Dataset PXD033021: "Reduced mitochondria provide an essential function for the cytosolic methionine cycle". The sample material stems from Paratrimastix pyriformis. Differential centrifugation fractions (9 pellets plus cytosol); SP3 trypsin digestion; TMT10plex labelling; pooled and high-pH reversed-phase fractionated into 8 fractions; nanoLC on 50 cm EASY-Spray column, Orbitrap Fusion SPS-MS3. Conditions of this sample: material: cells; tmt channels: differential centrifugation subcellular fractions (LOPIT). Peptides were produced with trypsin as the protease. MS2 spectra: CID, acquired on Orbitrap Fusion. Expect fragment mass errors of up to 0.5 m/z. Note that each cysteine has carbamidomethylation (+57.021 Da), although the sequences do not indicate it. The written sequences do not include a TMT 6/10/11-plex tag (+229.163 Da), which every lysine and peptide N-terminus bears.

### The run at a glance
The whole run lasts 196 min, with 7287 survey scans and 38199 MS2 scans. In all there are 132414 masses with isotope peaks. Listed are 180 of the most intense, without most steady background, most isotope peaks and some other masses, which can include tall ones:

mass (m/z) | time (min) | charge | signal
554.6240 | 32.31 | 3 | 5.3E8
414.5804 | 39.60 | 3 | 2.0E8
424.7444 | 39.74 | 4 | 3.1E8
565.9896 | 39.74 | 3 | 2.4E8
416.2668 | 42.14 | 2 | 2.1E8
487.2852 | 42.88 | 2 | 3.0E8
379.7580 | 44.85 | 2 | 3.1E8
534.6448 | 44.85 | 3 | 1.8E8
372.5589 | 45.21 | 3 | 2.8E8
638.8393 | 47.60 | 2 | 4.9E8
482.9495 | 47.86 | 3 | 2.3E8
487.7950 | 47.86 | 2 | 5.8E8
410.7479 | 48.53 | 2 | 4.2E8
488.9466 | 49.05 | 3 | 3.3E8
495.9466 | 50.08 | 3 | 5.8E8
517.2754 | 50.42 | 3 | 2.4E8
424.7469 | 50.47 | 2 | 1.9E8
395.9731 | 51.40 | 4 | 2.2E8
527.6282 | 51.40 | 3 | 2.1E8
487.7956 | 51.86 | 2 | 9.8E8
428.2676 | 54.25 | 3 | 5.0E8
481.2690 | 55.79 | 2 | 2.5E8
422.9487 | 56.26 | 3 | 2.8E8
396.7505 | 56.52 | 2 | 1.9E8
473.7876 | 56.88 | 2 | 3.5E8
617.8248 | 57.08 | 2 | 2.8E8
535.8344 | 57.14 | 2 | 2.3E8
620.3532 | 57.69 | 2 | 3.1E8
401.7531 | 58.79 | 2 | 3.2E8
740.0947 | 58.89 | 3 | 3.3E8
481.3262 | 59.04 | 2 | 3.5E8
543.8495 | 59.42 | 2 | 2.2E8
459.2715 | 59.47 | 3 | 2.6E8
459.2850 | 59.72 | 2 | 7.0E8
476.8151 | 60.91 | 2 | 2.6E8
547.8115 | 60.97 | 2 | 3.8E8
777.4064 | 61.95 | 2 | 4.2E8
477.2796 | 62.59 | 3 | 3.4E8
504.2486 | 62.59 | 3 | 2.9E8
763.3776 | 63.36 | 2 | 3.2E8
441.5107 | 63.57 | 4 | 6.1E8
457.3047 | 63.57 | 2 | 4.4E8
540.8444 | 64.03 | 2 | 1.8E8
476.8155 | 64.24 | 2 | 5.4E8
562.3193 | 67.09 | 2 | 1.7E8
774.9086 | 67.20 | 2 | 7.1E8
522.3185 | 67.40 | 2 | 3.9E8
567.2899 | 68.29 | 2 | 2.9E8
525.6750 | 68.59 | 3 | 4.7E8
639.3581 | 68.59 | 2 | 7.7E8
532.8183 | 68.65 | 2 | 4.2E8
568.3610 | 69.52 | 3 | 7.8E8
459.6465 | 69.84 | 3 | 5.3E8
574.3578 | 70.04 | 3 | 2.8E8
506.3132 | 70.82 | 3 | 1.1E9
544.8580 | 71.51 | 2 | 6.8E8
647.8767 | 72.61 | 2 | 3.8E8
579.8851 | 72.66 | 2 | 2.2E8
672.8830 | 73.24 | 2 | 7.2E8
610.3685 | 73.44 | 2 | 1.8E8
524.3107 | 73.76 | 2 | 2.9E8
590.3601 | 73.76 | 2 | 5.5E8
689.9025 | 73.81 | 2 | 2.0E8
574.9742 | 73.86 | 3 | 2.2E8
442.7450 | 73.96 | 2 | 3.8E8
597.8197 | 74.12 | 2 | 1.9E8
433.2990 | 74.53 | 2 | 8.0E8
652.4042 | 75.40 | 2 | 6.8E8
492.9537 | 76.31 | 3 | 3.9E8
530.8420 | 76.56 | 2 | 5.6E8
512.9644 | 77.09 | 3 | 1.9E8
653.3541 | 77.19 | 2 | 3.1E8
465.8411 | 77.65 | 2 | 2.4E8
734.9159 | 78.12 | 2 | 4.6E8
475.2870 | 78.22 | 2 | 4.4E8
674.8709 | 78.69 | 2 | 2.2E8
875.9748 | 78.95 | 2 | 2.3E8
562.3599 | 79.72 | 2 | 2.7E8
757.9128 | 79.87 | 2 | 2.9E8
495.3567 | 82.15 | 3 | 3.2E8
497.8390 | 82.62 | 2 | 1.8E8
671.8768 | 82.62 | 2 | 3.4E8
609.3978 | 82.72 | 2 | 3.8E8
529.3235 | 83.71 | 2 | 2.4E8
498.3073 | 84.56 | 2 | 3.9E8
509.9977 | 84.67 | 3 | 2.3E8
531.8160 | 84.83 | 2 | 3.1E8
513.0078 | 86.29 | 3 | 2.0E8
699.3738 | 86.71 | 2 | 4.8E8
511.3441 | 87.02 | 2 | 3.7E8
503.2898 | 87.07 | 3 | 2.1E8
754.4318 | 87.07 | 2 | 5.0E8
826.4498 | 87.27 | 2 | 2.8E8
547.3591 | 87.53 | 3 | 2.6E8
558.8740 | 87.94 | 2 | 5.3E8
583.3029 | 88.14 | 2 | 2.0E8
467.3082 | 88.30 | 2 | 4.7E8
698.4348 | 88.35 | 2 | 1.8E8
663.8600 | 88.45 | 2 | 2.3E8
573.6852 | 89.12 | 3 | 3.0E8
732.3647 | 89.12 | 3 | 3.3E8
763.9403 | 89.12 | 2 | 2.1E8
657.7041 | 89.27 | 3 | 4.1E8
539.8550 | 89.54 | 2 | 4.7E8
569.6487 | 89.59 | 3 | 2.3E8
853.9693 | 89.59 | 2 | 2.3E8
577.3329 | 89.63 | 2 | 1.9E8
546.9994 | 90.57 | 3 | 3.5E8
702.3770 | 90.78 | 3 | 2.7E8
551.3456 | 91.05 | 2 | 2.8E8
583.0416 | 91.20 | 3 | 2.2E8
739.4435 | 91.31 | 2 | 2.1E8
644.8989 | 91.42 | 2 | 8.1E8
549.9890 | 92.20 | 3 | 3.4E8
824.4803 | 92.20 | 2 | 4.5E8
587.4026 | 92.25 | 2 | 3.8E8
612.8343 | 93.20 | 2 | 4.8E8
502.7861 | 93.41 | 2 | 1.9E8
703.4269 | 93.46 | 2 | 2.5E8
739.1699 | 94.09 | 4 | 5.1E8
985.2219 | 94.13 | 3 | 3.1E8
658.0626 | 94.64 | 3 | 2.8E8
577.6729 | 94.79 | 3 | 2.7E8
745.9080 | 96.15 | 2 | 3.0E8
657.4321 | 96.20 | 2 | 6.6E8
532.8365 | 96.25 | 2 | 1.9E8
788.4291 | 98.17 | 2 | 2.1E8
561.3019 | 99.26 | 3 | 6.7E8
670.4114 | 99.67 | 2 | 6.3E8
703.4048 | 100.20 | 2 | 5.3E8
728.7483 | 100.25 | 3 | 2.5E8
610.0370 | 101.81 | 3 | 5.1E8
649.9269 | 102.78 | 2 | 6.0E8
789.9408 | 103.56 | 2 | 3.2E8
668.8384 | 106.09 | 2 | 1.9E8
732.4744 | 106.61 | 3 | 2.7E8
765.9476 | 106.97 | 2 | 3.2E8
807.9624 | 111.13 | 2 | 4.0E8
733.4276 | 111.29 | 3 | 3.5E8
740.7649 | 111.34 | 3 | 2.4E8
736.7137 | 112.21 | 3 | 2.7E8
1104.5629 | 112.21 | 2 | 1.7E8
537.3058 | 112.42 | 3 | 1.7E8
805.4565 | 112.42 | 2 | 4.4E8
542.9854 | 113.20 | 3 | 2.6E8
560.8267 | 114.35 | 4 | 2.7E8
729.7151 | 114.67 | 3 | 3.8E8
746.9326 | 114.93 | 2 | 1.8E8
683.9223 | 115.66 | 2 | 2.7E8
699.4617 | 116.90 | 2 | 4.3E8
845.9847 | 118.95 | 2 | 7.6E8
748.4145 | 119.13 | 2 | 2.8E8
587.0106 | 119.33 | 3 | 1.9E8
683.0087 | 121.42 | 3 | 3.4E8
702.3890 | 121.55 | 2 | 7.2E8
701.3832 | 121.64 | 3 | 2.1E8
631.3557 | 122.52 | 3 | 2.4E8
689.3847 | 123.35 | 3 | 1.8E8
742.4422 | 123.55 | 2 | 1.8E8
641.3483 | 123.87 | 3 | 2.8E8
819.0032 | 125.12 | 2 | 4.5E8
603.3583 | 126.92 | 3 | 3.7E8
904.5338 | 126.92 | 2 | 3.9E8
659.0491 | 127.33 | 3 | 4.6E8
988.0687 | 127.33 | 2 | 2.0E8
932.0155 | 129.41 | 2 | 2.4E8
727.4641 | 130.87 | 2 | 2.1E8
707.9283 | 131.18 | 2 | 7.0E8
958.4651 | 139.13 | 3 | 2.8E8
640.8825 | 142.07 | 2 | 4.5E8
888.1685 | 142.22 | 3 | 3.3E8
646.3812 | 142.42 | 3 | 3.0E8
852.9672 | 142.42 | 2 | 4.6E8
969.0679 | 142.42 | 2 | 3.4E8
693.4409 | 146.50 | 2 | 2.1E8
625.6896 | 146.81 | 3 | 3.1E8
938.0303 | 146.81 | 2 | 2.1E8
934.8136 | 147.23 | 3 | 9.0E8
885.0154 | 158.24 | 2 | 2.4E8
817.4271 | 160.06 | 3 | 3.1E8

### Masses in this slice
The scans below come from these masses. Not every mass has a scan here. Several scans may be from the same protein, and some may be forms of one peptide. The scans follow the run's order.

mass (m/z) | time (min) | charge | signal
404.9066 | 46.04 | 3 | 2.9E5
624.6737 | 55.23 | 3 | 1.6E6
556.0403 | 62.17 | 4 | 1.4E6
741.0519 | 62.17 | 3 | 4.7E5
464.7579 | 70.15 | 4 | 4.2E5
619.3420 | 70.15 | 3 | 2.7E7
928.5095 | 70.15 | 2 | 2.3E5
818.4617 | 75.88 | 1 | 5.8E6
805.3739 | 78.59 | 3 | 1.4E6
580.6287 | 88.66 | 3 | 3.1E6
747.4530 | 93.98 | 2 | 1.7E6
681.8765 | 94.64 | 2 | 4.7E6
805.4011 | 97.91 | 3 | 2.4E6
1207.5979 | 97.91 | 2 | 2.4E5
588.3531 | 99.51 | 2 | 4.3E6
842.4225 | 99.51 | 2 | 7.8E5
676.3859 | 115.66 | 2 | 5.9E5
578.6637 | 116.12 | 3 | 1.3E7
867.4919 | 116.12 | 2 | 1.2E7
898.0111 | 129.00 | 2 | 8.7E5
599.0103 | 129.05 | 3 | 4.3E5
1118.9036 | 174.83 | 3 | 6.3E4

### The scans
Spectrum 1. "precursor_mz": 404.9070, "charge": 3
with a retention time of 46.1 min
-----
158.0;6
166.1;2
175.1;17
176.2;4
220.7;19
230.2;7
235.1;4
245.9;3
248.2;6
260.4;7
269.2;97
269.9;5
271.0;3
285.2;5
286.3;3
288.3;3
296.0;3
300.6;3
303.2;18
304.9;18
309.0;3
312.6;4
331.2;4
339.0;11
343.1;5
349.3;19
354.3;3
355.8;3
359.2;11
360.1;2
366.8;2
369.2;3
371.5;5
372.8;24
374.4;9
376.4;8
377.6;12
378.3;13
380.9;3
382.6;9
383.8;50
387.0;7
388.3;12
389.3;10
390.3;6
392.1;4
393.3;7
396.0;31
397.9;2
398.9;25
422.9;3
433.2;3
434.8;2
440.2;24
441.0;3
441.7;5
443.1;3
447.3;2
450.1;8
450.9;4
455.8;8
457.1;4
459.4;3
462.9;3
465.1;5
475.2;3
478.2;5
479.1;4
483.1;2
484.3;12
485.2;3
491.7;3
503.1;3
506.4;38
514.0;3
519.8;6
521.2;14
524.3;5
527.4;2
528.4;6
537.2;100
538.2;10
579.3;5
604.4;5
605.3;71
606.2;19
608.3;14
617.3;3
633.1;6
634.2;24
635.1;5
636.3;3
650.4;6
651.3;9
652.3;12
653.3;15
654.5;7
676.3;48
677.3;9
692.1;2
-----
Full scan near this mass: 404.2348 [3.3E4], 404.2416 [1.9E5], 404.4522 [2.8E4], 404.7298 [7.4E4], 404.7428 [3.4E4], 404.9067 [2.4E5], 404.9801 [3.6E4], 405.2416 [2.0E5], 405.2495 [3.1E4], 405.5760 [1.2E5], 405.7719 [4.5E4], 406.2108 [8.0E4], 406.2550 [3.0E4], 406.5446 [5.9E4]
Interpretation: LYVAPHQR (0.99)
From: Polyadenylate-binding protein (PAPYR_3454, A0ABQ8UML7)
Peak annotations: 175.1 [y1], 220.7 [y3^2], 269.2 [y4^2], 303.2 [y2], 304.9 [y5^2], 339.0 [b4^2], 343.1 [b1], 378.3 [b5-18^2], 398.9 [p-18^3], 440.2 [y3], 441.0 [y3+i], 478.2 [a2], 506.4 [b2], 537.2 [y4], 538.2 [y4+i], 605.3 [b3], 606.2 [b3+i], 608.3 [y5], 676.3 [b4], 677.3 [b4+i]

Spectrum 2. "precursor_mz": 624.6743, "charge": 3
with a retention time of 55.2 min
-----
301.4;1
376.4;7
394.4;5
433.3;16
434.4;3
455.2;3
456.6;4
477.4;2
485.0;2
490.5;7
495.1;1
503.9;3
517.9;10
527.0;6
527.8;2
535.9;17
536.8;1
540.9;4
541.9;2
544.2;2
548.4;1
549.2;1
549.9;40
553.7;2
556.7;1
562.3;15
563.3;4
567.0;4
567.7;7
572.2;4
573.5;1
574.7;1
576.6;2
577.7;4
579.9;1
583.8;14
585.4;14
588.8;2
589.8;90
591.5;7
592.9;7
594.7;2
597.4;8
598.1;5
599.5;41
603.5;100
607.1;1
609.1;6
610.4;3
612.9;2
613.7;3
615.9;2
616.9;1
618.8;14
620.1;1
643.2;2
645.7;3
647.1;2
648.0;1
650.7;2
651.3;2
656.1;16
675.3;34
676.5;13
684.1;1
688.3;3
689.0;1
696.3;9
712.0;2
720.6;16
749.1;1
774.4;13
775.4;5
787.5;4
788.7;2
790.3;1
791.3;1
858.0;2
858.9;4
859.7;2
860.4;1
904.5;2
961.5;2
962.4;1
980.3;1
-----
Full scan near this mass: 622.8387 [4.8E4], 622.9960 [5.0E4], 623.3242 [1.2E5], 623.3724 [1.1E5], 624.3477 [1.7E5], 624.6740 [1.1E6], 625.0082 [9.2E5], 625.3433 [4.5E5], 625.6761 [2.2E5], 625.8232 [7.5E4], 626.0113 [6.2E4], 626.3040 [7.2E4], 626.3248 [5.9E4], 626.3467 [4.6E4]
Interpretation: AAAEAM[+15.9949]NGHVLEGK (0.99)
From: Polyadenylate-binding protein (PAPYR_3454, A0ABQ8UML7)
Peak annotations: 433.3 [y2], 434.4 [y2+i], 549.9 [b9^2], 562.3 [y3], 563.3 [y3+i], 572.2 [b4], 599.5 [b10^2], 618.8 [p-18^3], 656.1 [b11^2], 675.3 [y4], 676.5 [y4+i], 720.6 [b12^2], 774.4 [y5], 775.4 [y5+i], 961.5 [b8], 962.4 [b8+i]

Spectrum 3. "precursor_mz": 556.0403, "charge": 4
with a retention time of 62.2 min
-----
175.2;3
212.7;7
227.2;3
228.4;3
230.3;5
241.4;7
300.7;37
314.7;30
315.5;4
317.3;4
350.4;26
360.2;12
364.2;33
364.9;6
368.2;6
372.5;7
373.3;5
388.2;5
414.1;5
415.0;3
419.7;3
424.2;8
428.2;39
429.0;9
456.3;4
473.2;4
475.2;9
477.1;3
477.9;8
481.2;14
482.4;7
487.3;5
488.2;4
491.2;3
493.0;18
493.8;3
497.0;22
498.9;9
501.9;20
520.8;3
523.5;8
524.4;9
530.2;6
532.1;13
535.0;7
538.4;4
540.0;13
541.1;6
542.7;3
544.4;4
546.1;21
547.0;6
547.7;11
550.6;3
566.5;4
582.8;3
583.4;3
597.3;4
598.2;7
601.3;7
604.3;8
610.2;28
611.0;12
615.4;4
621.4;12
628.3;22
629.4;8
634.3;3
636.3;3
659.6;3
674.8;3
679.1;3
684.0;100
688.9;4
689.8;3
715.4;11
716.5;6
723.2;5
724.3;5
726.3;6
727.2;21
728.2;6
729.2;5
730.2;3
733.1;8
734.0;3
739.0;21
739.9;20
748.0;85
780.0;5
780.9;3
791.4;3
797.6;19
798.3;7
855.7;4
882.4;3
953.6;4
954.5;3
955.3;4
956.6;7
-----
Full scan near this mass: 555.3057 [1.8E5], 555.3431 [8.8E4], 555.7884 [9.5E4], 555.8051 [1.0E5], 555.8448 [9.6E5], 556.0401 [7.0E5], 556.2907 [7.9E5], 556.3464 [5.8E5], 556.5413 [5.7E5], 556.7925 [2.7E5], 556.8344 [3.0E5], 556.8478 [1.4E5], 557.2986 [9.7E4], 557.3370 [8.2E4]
Interpretation: GHGFVQFEKEEDANR (0.99)
From: Polyadenylate-binding protein (PAPYR_3454, A0ABQ8UML7)
Peak annotations: 175.2 [y1], 314.7 [b4^2], 360.2 [y3], 364.2 [b5^2 or y7^3], 424.2 [b2], 428.2 [b6^2], 475.2 [y4], 481.2 [b3], 497.0 [b9^3], 498.9 [y10^3], 501.9 [b7^2], 532.1 [y11^3], 540.0 [b10^3], 546.1 [y7^2], 604.3 [y5], 610.2 [y8^2 or b4-18], 621.4 [b12^3], 628.3 [b4], 629.4 [b4+i], 684.0 [y9^2], 727.2 [b5], 728.2 [b5+i], 733.1 [y6], 734.0 [y6+i], 739.0 [y10-18^2], 748.0 [y10^2], 797.6 [y11^2]

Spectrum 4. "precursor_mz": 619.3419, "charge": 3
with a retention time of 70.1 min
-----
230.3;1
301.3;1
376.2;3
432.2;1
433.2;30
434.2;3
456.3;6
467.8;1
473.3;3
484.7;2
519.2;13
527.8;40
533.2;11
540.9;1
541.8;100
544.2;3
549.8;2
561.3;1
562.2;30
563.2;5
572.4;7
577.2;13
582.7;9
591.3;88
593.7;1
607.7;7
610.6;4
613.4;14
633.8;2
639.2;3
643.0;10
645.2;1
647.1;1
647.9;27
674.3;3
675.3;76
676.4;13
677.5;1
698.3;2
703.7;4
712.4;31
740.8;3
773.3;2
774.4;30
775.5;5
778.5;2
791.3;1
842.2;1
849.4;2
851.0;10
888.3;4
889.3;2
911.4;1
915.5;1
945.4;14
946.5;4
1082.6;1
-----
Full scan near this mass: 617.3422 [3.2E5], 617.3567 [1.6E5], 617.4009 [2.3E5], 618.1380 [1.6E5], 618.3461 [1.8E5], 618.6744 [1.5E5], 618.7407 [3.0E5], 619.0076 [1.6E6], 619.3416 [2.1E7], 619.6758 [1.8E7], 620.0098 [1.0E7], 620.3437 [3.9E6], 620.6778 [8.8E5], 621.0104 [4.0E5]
Relative to scan 2, this peptide measures about 16.00 Da lighter. Shared peaks include that scan's b4, y2, y3, y4 and y5. Moved by the same mass, divided by the ion's charge: that scan's b8 to 945.4, b10^2 to 591.3, b11^2 to 647.9, b12^2 to 712.4.
Interpretation: AAAEAMNGHVLEGK (0.99)
From: Polyadenylate-binding protein (PAPYR_3454, A0ABQ8UML7)
Peak annotations: 376.2 [y1], 433.2 [y2], 434.2 [y2+i], 456.3 [y6^2], 473.3 [b8^2], 484.7 [y7^2], 519.2 [y13^3], 541.8 [b9^2 or y8^2], 562.2 [y3], 563.2 [y3+i], 572.4 [b4], 582.7 [b10-17^2 or b10-18^2], 591.3 [b10^2], 607.7 [y9^2], 613.4 [p-18^3], 633.8 [y10-18^2], 643.0 [y10^2], 647.9 [b11^2], 675.3 [y4], 676.4 [y4+i], 712.4 [b12^2], 740.8 [b13^2], 774.4 [y5], 775.5 [y5+i], 778.5 [y13^2], 888.3 [b7], 889.3 [b7+i], 945.4 [b8], 946.5 [b8+i]

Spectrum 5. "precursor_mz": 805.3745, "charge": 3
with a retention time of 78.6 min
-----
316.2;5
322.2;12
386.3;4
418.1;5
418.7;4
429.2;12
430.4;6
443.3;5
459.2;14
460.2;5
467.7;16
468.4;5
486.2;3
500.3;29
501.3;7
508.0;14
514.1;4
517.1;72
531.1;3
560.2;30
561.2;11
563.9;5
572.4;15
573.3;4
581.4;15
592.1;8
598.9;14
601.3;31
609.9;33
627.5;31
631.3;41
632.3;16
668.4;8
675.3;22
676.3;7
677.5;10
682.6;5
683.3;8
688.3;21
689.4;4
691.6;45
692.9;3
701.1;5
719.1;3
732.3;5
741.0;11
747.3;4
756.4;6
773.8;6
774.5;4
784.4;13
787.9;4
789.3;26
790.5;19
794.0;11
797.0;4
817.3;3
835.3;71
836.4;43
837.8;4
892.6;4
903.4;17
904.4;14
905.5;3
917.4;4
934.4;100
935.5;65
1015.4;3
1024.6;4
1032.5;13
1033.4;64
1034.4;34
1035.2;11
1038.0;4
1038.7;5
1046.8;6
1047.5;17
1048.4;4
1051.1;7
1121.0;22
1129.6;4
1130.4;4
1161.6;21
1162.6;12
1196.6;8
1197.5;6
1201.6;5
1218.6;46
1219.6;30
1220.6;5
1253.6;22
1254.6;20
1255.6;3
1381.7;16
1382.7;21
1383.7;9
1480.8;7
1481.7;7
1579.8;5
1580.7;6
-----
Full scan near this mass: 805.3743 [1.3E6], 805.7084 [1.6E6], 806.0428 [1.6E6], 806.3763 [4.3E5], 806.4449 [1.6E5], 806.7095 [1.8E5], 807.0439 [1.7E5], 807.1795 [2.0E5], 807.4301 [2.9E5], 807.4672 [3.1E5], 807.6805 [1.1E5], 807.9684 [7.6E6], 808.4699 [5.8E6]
Interpretation: AQAMGTNEEGYVVCDTHFR (0.99)
From: RNA ligase, T4 RnlA family (PAPYR_1243, A0ABQ8USG6)
Peak annotations: 322.2 [y2], 418.1 [y6^2], 429.2 [b2], 459.2 [y3], 460.2 [y3+i], 467.7 [y7^2], 500.3 [b3], 501.3 [b3+i], 560.2 [y4], 561.2 [y4+i], 572.4 [b9-18^2], 581.4 [b9^2], 598.9 [y9^2], 609.9 [b10^2], 627.5 [y10^2], 631.3 [b4], 632.3 [b4+i], 675.3 [y5], 676.3 [y5+i], 688.3 [b5], 689.4 [b5+i], 691.6 [b11^2 or y11^2], 741.0 [b12^2], 756.4 [y12^2], 789.3 [b6], 817.3 [y6-18], 835.3 [y6], 836.4 [y6+i], 903.4 [b7], 917.4 [y7-17], 934.4 [y7], 935.5 [y7+i], 1032.5 [b8], 1033.4 [y8], 1034.4 [y8+i], 1038.0 [b17-18^2], 1047.5 [b17^2], 1121.0 [b18^2], 1161.6 [b9], 1162.6 [b9+i], 1196.6 [y9], 1197.5 [y9+i], 1218.6 [b10], 1219.6 [b10+i], 1253.6 [y10], 1254.6 [y10+i], 1381.7 [b11], 1382.7 [y11], 1383.7 [y11+i], 1579.8 [b13]

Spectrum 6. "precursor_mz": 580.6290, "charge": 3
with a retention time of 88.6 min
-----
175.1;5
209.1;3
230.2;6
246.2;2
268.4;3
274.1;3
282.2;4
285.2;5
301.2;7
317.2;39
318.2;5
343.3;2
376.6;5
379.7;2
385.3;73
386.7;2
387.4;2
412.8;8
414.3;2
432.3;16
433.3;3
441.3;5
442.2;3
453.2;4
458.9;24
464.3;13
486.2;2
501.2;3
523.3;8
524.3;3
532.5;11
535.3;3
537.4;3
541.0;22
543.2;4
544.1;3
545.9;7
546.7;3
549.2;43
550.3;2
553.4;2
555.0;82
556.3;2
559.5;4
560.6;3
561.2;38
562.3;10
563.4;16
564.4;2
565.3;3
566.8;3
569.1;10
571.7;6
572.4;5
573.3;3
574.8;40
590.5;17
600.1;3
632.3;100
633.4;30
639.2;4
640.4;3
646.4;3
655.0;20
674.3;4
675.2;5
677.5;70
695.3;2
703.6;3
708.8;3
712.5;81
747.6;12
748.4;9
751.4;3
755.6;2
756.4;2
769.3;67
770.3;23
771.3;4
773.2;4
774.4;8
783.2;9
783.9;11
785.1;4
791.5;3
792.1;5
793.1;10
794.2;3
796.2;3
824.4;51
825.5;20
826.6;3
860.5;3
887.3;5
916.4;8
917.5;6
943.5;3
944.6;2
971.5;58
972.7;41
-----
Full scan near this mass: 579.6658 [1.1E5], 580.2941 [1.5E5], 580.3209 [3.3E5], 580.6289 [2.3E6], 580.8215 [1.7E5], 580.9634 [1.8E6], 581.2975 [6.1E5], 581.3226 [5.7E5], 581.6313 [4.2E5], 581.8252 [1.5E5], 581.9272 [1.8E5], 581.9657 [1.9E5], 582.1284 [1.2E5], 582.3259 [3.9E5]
Interpretation: AYVNFFHAEDAAR (0.99)
From: Polyadenylate-binding protein (PAPYR_3454, A0ABQ8UML7)
Peak annotations: 175.1 [y1], 246.2 [y2], 301.2 [b1], 317.2 [y3], 385.3 [y7^2], 432.3 [y4], 433.3 [y4+i], 458.9 [y8^2], 464.3 [b2], 532.5 [y9^2], 535.3 [a3], 555.0 [b7^2], 561.2 [y5], 562.3 [y5+i], 563.4 [b3], 564.4 [b3+i], 574.8 [p-18^3], 590.5 [b8^2], 632.3 [y6], 633.4 [y6+i], 655.0 [b9^2], 677.5 [b4], 712.5 [b10^2], 747.6 [b11^2], 769.3 [y7], 770.3 [y7+i], 783.2 [b12^2], 824.4 [b5], 825.5 [b5+i], 916.4 [y8], 917.5 [y8+i], 971.5 [b6]

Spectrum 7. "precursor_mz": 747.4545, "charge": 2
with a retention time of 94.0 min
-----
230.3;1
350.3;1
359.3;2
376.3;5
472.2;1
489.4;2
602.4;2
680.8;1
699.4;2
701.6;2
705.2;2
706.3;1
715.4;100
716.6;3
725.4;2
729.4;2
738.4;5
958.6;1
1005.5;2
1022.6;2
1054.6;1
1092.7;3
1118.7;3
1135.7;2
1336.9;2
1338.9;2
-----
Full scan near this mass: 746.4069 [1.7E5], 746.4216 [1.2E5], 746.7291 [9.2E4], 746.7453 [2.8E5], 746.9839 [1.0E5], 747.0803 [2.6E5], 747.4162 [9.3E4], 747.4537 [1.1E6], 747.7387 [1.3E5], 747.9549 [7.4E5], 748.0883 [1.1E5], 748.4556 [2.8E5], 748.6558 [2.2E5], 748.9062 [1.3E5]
Interpretation: ATPTELYLK (0.75)
From: Uncharacterized protein (PAPYR_9768, A0ABQ8U983), if the peptide is right
Peak annotations: 359.3 [y1-17], 376.3 [y1], 489.4 [y2], 729.4 [b5], 738.4 [p-18^2], 1005.5 [b7], 1092.7 [y7], 1118.7 [b8]

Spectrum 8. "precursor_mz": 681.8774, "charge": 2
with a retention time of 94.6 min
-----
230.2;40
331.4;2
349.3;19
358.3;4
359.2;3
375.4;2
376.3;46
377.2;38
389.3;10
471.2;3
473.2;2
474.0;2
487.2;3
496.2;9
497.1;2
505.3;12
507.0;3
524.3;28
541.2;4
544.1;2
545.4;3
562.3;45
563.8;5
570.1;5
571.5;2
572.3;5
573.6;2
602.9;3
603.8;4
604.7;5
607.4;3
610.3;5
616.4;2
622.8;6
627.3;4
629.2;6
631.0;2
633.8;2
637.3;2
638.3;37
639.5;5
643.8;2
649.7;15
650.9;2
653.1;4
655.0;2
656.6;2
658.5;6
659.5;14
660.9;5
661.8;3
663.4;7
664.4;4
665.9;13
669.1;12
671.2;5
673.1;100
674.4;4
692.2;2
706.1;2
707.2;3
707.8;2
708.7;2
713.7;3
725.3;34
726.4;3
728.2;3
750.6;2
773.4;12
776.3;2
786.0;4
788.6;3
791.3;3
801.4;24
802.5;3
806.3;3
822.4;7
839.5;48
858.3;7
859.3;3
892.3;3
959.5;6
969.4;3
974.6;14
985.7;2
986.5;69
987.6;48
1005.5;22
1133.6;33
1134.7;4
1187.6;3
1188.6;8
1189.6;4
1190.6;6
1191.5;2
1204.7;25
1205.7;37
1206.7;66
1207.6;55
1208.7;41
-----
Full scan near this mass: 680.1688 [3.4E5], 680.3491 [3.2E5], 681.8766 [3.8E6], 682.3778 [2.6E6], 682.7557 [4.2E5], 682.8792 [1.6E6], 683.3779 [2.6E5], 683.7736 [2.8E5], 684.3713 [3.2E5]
Interpretation: FFNYGEK (0.99)
From: RNA ligase, T4 RnlA family (PAPYR_1243, A0ABQ8USG6)
Peak annotations: 349.3 [a1], 376.3 [y1], 496.2 [a2], 505.3 [y2], 524.3 [b2], 562.3 [y3], 610.3 [a3], 638.3 [b3], 673.1 [p-18^2], 725.3 [y4], 726.4 [y4+i], 773.4 [a4], 801.4 [b4], 802.5 [b4+i], 822.4 [y5-17], 839.5 [y5], 858.3 [b5], 859.3 [b5+i], 986.5 [y6], 987.6 [y6+i]

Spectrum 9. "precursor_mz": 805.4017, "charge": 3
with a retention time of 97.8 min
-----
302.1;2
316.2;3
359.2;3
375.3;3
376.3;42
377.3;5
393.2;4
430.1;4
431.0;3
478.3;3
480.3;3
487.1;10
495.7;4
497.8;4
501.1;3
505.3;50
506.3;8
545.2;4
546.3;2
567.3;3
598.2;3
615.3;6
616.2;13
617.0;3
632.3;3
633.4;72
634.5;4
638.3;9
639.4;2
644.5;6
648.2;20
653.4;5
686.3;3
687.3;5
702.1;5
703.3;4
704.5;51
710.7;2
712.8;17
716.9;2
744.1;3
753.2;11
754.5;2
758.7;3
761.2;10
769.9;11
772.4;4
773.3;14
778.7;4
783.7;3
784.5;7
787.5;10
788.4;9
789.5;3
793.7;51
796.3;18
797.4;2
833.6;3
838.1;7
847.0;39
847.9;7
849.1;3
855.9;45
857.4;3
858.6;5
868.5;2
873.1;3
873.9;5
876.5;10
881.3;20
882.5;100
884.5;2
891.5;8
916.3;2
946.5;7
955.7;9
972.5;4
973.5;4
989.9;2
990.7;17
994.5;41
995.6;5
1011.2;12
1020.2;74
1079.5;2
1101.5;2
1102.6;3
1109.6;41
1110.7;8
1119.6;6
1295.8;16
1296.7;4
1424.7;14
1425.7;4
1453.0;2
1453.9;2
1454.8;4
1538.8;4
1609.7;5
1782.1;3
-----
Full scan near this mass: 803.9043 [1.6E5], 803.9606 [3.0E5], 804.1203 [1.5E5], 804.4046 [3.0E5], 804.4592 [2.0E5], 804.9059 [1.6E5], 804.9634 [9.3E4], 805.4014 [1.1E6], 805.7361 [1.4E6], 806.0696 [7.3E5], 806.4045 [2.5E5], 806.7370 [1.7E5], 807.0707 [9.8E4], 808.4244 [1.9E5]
Interpretation: YSSADQIDWENATAQEK (0.99)
From: RNA ligase, T4 RnlA family (PAPYR_1243, A0ABQ8USG6)
Peak annotations: 376.3 [y1], 377.3 [y1+i], 393.2 [b1], 480.3 [b2], 505.3 [y2], 506.3 [y2+i], 567.3 [b3], 633.4 [y3], 634.5 [y3+i], 638.3 [b4], 648.2 [b9^2], 653.4 [y9^2], 704.5 [y4], 712.8 [b10^2], 753.2 [b5], 761.2 [b11-18^2], 769.9 [b11^2], 787.5 [y5-18], 796.3 [b12-18^2], 847.0 [b13-18^2], 855.9 [b13^2], 858.6 [y6-18], 876.5 [y6], 881.3 [b6], 882.5 [b14-18^2], 891.5 [b14^2], 955.7 [b15^2], 972.5 [y7-18], 973.5 [y7-17], 990.7 [y7], 994.5 [b7], 995.6 [b7+i], 1011.2 [b16-18^2], 1020.2 [b16^2], 1109.6 [b8], 1110.7 [b8+i], 1119.6 [y8], 1295.8 [b9], 1296.7 [b9+i], 1424.7 [b10], 1425.7 [b10+i], 1538.8 [b11], 1609.7 [b12]

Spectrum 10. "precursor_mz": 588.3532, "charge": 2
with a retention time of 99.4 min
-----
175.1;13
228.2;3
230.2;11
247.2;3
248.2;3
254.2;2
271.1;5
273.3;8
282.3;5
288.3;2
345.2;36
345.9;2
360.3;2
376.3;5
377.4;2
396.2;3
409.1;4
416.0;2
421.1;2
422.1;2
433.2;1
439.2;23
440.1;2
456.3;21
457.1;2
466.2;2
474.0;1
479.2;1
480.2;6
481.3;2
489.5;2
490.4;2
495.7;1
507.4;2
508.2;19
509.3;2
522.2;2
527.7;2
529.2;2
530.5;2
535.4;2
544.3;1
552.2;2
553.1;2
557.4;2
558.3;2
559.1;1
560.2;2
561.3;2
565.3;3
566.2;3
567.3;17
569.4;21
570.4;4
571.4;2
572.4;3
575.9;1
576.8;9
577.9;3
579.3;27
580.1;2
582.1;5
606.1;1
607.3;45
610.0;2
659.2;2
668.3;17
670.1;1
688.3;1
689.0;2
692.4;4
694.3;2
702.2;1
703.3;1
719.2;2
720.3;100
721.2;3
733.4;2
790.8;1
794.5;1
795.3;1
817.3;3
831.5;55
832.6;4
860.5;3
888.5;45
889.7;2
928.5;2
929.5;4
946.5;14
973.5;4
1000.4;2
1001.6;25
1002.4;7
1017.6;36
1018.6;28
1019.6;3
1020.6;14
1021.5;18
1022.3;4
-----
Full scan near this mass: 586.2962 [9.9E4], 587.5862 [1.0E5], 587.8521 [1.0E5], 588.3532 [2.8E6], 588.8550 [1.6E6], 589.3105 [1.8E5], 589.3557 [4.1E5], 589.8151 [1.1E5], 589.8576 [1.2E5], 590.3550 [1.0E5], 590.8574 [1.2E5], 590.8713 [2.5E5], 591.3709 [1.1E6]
Interpretation: DYVLPALR (0.99)
From: alkaline phosphatase (PAPYR_6924, A0ABQ8UGM5)
Peak annotations: 175.1 [y1], 271.1 [y2-17], 345.2 [b1], 439.2 [y4-17], 440.1 [y4-17+i], 456.3 [y4], 457.1 [y4+i], 480.2 [a2], 508.2 [b2], 509.3 [b2+i], 552.2 [y5-17], 569.4 [y5], 570.4 [y5+i], 607.3 [b3], 668.3 [y6], 720.3 [b4], 721.2 [b4+i], 831.5 [y7], 832.6 [y7+i], 860.5 [a6], 888.5 [b6], 973.5 [a7], 1001.6 [b7], 1002.4 [b7+i]

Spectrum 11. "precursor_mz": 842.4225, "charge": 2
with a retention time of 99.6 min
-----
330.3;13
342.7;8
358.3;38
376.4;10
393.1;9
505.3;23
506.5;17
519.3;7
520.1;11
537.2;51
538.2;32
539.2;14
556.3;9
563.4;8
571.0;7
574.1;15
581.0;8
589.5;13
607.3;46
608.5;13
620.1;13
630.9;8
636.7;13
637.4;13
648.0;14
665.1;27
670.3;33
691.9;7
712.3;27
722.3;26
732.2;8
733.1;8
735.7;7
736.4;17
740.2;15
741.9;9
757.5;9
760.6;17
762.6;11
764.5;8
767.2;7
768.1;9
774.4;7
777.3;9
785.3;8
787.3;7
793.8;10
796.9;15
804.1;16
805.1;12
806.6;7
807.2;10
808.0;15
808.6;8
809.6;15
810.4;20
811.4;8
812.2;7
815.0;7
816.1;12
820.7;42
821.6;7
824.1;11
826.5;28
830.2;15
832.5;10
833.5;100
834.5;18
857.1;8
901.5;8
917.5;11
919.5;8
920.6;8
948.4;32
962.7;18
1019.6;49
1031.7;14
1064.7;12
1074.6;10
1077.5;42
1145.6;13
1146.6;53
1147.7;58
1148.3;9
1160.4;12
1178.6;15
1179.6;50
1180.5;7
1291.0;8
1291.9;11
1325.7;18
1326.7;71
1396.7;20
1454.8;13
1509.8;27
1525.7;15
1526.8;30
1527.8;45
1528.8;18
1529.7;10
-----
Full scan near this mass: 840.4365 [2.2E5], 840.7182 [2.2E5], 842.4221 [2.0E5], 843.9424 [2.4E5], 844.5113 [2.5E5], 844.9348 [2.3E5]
Interpretation: QFCGPEETFALR (0.99)
From: Uncharacterized protein (PAPYR_11333, A0ABQ8U3Z9)
Peak annotations: 330.3 [a1], 358.3 [b1], 505.3 [b2], 607.3 [y5], 637.4 [a3], 722.3 [b4], 736.4 [y6], 833.5 [p-18^2], 948.4 [b6], 962.7 [y8], 1019.6 [y9], 1077.5 [b7], 1178.6 [b8], 1179.6 [y10], 1180.5 [y10+i], 1325.7 [b9], 1326.7 [y11], 1396.7 [b10], 1509.8 [b11]

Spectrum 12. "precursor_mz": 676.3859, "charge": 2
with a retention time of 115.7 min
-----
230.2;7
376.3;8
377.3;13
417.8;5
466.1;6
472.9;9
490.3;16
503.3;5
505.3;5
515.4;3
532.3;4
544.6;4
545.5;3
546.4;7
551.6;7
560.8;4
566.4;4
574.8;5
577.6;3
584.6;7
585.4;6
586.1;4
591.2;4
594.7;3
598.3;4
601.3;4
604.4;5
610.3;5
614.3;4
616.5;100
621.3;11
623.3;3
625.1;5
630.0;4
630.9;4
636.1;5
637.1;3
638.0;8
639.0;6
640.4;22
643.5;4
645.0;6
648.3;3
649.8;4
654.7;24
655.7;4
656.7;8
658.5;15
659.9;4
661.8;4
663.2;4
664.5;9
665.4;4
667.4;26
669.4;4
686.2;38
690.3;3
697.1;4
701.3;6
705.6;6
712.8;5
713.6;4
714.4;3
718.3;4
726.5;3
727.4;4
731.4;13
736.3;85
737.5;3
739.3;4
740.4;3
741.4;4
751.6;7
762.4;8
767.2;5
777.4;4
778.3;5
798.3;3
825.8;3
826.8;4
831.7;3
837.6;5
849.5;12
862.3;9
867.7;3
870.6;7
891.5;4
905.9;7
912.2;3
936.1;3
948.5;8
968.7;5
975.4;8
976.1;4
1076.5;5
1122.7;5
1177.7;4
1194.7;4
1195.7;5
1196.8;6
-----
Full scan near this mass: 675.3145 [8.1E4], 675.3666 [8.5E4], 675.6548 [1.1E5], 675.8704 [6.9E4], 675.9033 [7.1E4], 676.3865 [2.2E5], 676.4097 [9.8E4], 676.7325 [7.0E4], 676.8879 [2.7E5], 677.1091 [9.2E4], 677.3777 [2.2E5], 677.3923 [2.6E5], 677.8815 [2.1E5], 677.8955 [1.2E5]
Interpretation: FIMN[+0.9840]LVQTR (0.99)
From: Polyadenylate-binding protein (PAPYR_3454, A0ABQ8UML7)
Peak annotations: 377.3 [b1], 490.3 [b2], 503.3 [y4], 616.5 [y5], 621.3 [b3], 667.4 [p-18^2], 718.3 [b4-18], 731.4 [y6], 736.3 [b4], 849.5 [b5], 862.3 [y7], 948.5 [b6], 975.4 [y8], 1076.5 [b7], 1177.7 [b8]

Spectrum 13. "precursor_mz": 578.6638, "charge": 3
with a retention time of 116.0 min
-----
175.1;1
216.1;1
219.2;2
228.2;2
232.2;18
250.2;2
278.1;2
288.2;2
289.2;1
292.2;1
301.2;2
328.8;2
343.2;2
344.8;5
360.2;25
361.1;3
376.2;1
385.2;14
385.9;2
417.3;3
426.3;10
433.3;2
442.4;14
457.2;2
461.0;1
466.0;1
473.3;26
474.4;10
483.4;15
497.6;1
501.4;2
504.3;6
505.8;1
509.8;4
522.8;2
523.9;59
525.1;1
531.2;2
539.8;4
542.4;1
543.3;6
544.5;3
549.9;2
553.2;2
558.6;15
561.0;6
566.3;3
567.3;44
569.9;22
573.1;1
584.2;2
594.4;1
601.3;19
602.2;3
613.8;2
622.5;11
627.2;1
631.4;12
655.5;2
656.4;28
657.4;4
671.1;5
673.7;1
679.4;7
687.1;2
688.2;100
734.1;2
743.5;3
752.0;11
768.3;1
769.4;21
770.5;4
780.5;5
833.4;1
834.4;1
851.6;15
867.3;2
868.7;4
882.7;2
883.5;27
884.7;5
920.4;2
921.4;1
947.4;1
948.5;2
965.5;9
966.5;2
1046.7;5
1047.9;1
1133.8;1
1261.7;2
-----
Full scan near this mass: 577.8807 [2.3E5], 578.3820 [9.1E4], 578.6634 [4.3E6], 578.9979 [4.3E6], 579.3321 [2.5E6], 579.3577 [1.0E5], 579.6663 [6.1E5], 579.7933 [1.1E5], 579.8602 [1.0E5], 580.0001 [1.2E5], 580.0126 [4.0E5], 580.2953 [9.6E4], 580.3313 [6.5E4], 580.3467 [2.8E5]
Interpretation: ALELLNYSQIQGR (0.99)
From: Polyadenylate-binding protein (PAPYR_3454, A0ABQ8UML7)
Peak annotations: 232.2 [y2], 344.8 [y6^2], 360.2 [y3], 361.1 [y3+i], 385.2 [b5^2], 417.3 [y7-18^2], 426.3 [y7^2], 433.3 [b6-18^2], 442.4 [b6^2], 473.3 [y4], 474.4 [y4+i], 483.4 [y8^2], 523.9 [b7^2], 539.8 [y9^2], 543.3 [b3], 558.6 [b8-18^2], 567.3 [b8^2], 601.3 [y5], 602.2 [y5+i], 622.5 [b9-18^2], 631.4 [b9^2], 656.4 [b4], 657.4 [b4+i], 688.2 [b10^2 or y6], 752.0 [b11^2], 769.4 [b5], 770.5 [b5+i], 780.5 [b12^2], 851.6 [y7], 883.5 [b6], 884.7 [b6+i], 948.5 [y8-17], 965.5 [y8], 966.5 [y8+i], 1046.7 [b7], 1047.9 [b7+i]

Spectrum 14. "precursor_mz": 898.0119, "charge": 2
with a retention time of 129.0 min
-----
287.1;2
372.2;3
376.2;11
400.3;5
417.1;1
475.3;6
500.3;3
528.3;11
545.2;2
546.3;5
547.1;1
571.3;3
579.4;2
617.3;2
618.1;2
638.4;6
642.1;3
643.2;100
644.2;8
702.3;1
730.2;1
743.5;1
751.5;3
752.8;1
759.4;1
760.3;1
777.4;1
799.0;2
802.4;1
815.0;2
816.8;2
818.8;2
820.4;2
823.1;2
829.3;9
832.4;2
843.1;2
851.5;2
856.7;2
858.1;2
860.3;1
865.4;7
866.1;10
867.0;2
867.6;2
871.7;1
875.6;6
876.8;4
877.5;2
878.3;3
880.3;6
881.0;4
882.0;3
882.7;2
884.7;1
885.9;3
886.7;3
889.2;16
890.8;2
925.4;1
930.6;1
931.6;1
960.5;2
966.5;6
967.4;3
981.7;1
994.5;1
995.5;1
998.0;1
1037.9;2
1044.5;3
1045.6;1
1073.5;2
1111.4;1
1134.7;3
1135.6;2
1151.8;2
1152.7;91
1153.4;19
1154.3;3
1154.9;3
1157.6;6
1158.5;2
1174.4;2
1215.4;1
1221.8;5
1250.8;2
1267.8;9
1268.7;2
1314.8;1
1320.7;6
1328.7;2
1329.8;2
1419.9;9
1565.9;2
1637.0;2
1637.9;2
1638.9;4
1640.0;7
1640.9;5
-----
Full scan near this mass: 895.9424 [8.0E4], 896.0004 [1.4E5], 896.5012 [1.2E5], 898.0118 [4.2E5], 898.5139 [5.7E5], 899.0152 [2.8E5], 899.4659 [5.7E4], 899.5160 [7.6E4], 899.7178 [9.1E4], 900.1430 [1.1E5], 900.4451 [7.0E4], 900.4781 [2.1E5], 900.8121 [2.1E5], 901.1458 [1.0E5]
Interpretation: GLQN[+0.9840]WTNLYVK (0.99)
From: Polyadenylate-binding protein (PAPYR_3454, A0ABQ8UML7)
Peak annotations: 372.2 [a2], 376.2 [y1], 400.3 [b2], 475.3 [y2], 500.3 [a3], 528.3 [b3], 638.4 [y3], 643.2 [b4], 644.2 [b4+i], 751.5 [y4], 829.3 [b5], 865.4 [y5], 889.2 [p-18^2], 966.5 [y6], 967.4 [y6+i], 1044.5 [b7], 1045.6 [b7+i], 1134.7 [y7-18], 1152.7 [y7], 1157.6 [b8], 1158.5 [b8+i], 1267.8 [y8], 1268.7 [y8+i], 1320.7 [b9], 1419.9 [b10]

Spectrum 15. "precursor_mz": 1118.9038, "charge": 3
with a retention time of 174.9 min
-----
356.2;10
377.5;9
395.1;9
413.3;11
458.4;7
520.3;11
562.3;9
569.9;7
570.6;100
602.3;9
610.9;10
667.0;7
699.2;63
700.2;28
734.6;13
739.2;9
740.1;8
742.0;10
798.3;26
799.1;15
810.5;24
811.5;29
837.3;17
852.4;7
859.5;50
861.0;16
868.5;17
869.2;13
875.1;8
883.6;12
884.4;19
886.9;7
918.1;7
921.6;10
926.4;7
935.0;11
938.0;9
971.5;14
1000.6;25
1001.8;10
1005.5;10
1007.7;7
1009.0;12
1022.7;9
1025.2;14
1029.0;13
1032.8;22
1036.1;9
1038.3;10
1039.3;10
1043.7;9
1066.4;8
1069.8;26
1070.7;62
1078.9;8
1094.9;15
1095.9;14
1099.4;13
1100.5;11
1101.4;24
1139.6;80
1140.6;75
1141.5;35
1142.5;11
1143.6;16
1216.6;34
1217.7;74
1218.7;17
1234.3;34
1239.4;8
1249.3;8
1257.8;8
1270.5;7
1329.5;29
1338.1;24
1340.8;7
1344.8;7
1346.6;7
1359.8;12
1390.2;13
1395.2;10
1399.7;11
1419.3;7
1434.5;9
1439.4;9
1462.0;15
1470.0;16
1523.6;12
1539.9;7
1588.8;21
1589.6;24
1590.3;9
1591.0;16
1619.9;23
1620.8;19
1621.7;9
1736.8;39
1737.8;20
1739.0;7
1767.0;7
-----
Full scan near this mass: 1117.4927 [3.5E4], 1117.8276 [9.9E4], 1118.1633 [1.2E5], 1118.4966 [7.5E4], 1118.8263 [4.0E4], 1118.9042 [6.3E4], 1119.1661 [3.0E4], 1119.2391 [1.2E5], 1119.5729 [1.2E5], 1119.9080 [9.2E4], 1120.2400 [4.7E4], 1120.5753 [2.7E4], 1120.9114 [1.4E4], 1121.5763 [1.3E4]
Interpretation: FPQQQ[+0.9840]PLFPFQFPYGYPPFVGPQQNR (0.45) or FPQQ[+0.9840]QPLFPFQFPYGYPPFVGPQQNR (0.35) or FPQ[+0.9840]QQPLFPFQFPYGYPPFVGPQQNR (0.05)
From: Polyadenylate-binding protein (PAPYR_3454, A0ABQ8UML7)
Peak annotations (best match): 570.6 [y10^2], 602.3 [b3], 699.2 [y6], 700.2 [y6+i], 798.3 [y7], 799.1 [y7+i], 810.5 [y14^2], 859.5 [b5], 884.4 [y15^2], 1139.6 [y10], 1143.6 [y19^2], 1216.6 [b8], 1359.8 [y12], 1470.0 [b23^2], 1588.8 [b11], 1589.6 [b11+i], 1591.0 [b25^2], 1619.9 [y14], 1620.8 [y14+i], 1767.0 [y15]

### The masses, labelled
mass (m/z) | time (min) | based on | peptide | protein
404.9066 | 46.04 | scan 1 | LYVAPHQR | Polyadenylate-binding protein (A0ABQ8UML7)
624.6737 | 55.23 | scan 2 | AAAEAM[+15.9949]NGHVLEGK | Polyadenylate-binding protein (A0ABQ8UML7)
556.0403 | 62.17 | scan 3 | GHGFVQFEKEEDANR | Polyadenylate-binding protein (A0ABQ8UML7)
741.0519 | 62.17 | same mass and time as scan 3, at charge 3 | GHGFVQFEKEEDANR | Polyadenylate-binding protein (A0ABQ8UML7)
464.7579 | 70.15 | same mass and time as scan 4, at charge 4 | AAAEAMNGHVLEGK | Polyadenylate-binding protein (A0ABQ8UML7)
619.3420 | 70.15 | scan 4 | AAAEAMNGHVLEGK | Polyadenylate-binding protein (A0ABQ8UML7)
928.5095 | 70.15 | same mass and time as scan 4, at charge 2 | AAAEAMNGHVLEGK | Polyadenylate-binding protein (A0ABQ8UML7)
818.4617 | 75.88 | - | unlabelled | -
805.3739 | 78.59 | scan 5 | AQAMGTNEEGYVVCDTHFR | RNA ligase, T4 RnlA family (A0ABQ8USG6)
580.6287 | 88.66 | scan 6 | AYVNFFHAEDAAR | Polyadenylate-binding protein (A0ABQ8UML7)
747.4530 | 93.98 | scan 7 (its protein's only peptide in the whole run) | ATPTELYLK (uncertain) | Uncharacterized protein (A0ABQ8U983), if the peptide is right (rests on one peptide)
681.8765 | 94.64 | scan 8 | FFNYGEK | RNA ligase, T4 RnlA family (A0ABQ8USG6)
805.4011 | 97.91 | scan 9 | YSSADQIDWENATAQEK | RNA ligase, T4 RnlA family (A0ABQ8USG6)
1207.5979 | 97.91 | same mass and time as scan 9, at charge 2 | YSSADQIDWENATAQEK | RNA ligase, T4 RnlA family (A0ABQ8USG6)
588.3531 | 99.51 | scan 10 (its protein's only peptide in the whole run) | DYVLPALR | alkaline phosphatase (A0ABQ8UGM5) (rests on one peptide)
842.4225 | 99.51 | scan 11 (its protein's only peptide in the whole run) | QFCGPEETFALR | Uncharacterized protein (A0ABQ8U3Z9) (rests on one peptide)
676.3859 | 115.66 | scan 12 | FIMN[+0.9840]LVQTR | Polyadenylate-binding protein (A0ABQ8UML7)
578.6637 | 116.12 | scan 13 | ALELLNYSQIQGR | Polyadenylate-binding protein (A0ABQ8UML7)
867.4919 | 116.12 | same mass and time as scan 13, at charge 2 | ALELLNYSQIQGR | Polyadenylate-binding protein (A0ABQ8UML7)
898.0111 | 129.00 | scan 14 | GLQN[+0.9840]WTNLYVK | Polyadenylate-binding protein (A0ABQ8UML7)
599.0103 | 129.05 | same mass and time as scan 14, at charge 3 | GLQN[+0.9840]WTNLYVK | Polyadenylate-binding protein (A0ABQ8UML7)
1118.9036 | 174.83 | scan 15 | FPQQQ[+0.9840]PLFPFQFPYGYPPFVGPQQNR (site uncertain) | Polyadenylate-binding protein (A0ABQ8UML7)

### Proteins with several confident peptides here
- Scans 1, 2, 3, 4, 6, 12, 13, 14 and 15: 8 peptides of Polyadenylate-binding protein (PAPYR_3454, A0ABQ8UML7). These scans cover residues 581-606, 666-680, 708-718, 768-781, 878-885, 892-900 and 935-960 of its 1102 residues.
- Scans 5, 8 and 9: 3 peptides of RNA ligase, T4 RnlA family (PAPYR_1243, A0ABQ8USG6). These scans cover residues 77-100 and 224-242 of its 493 residues.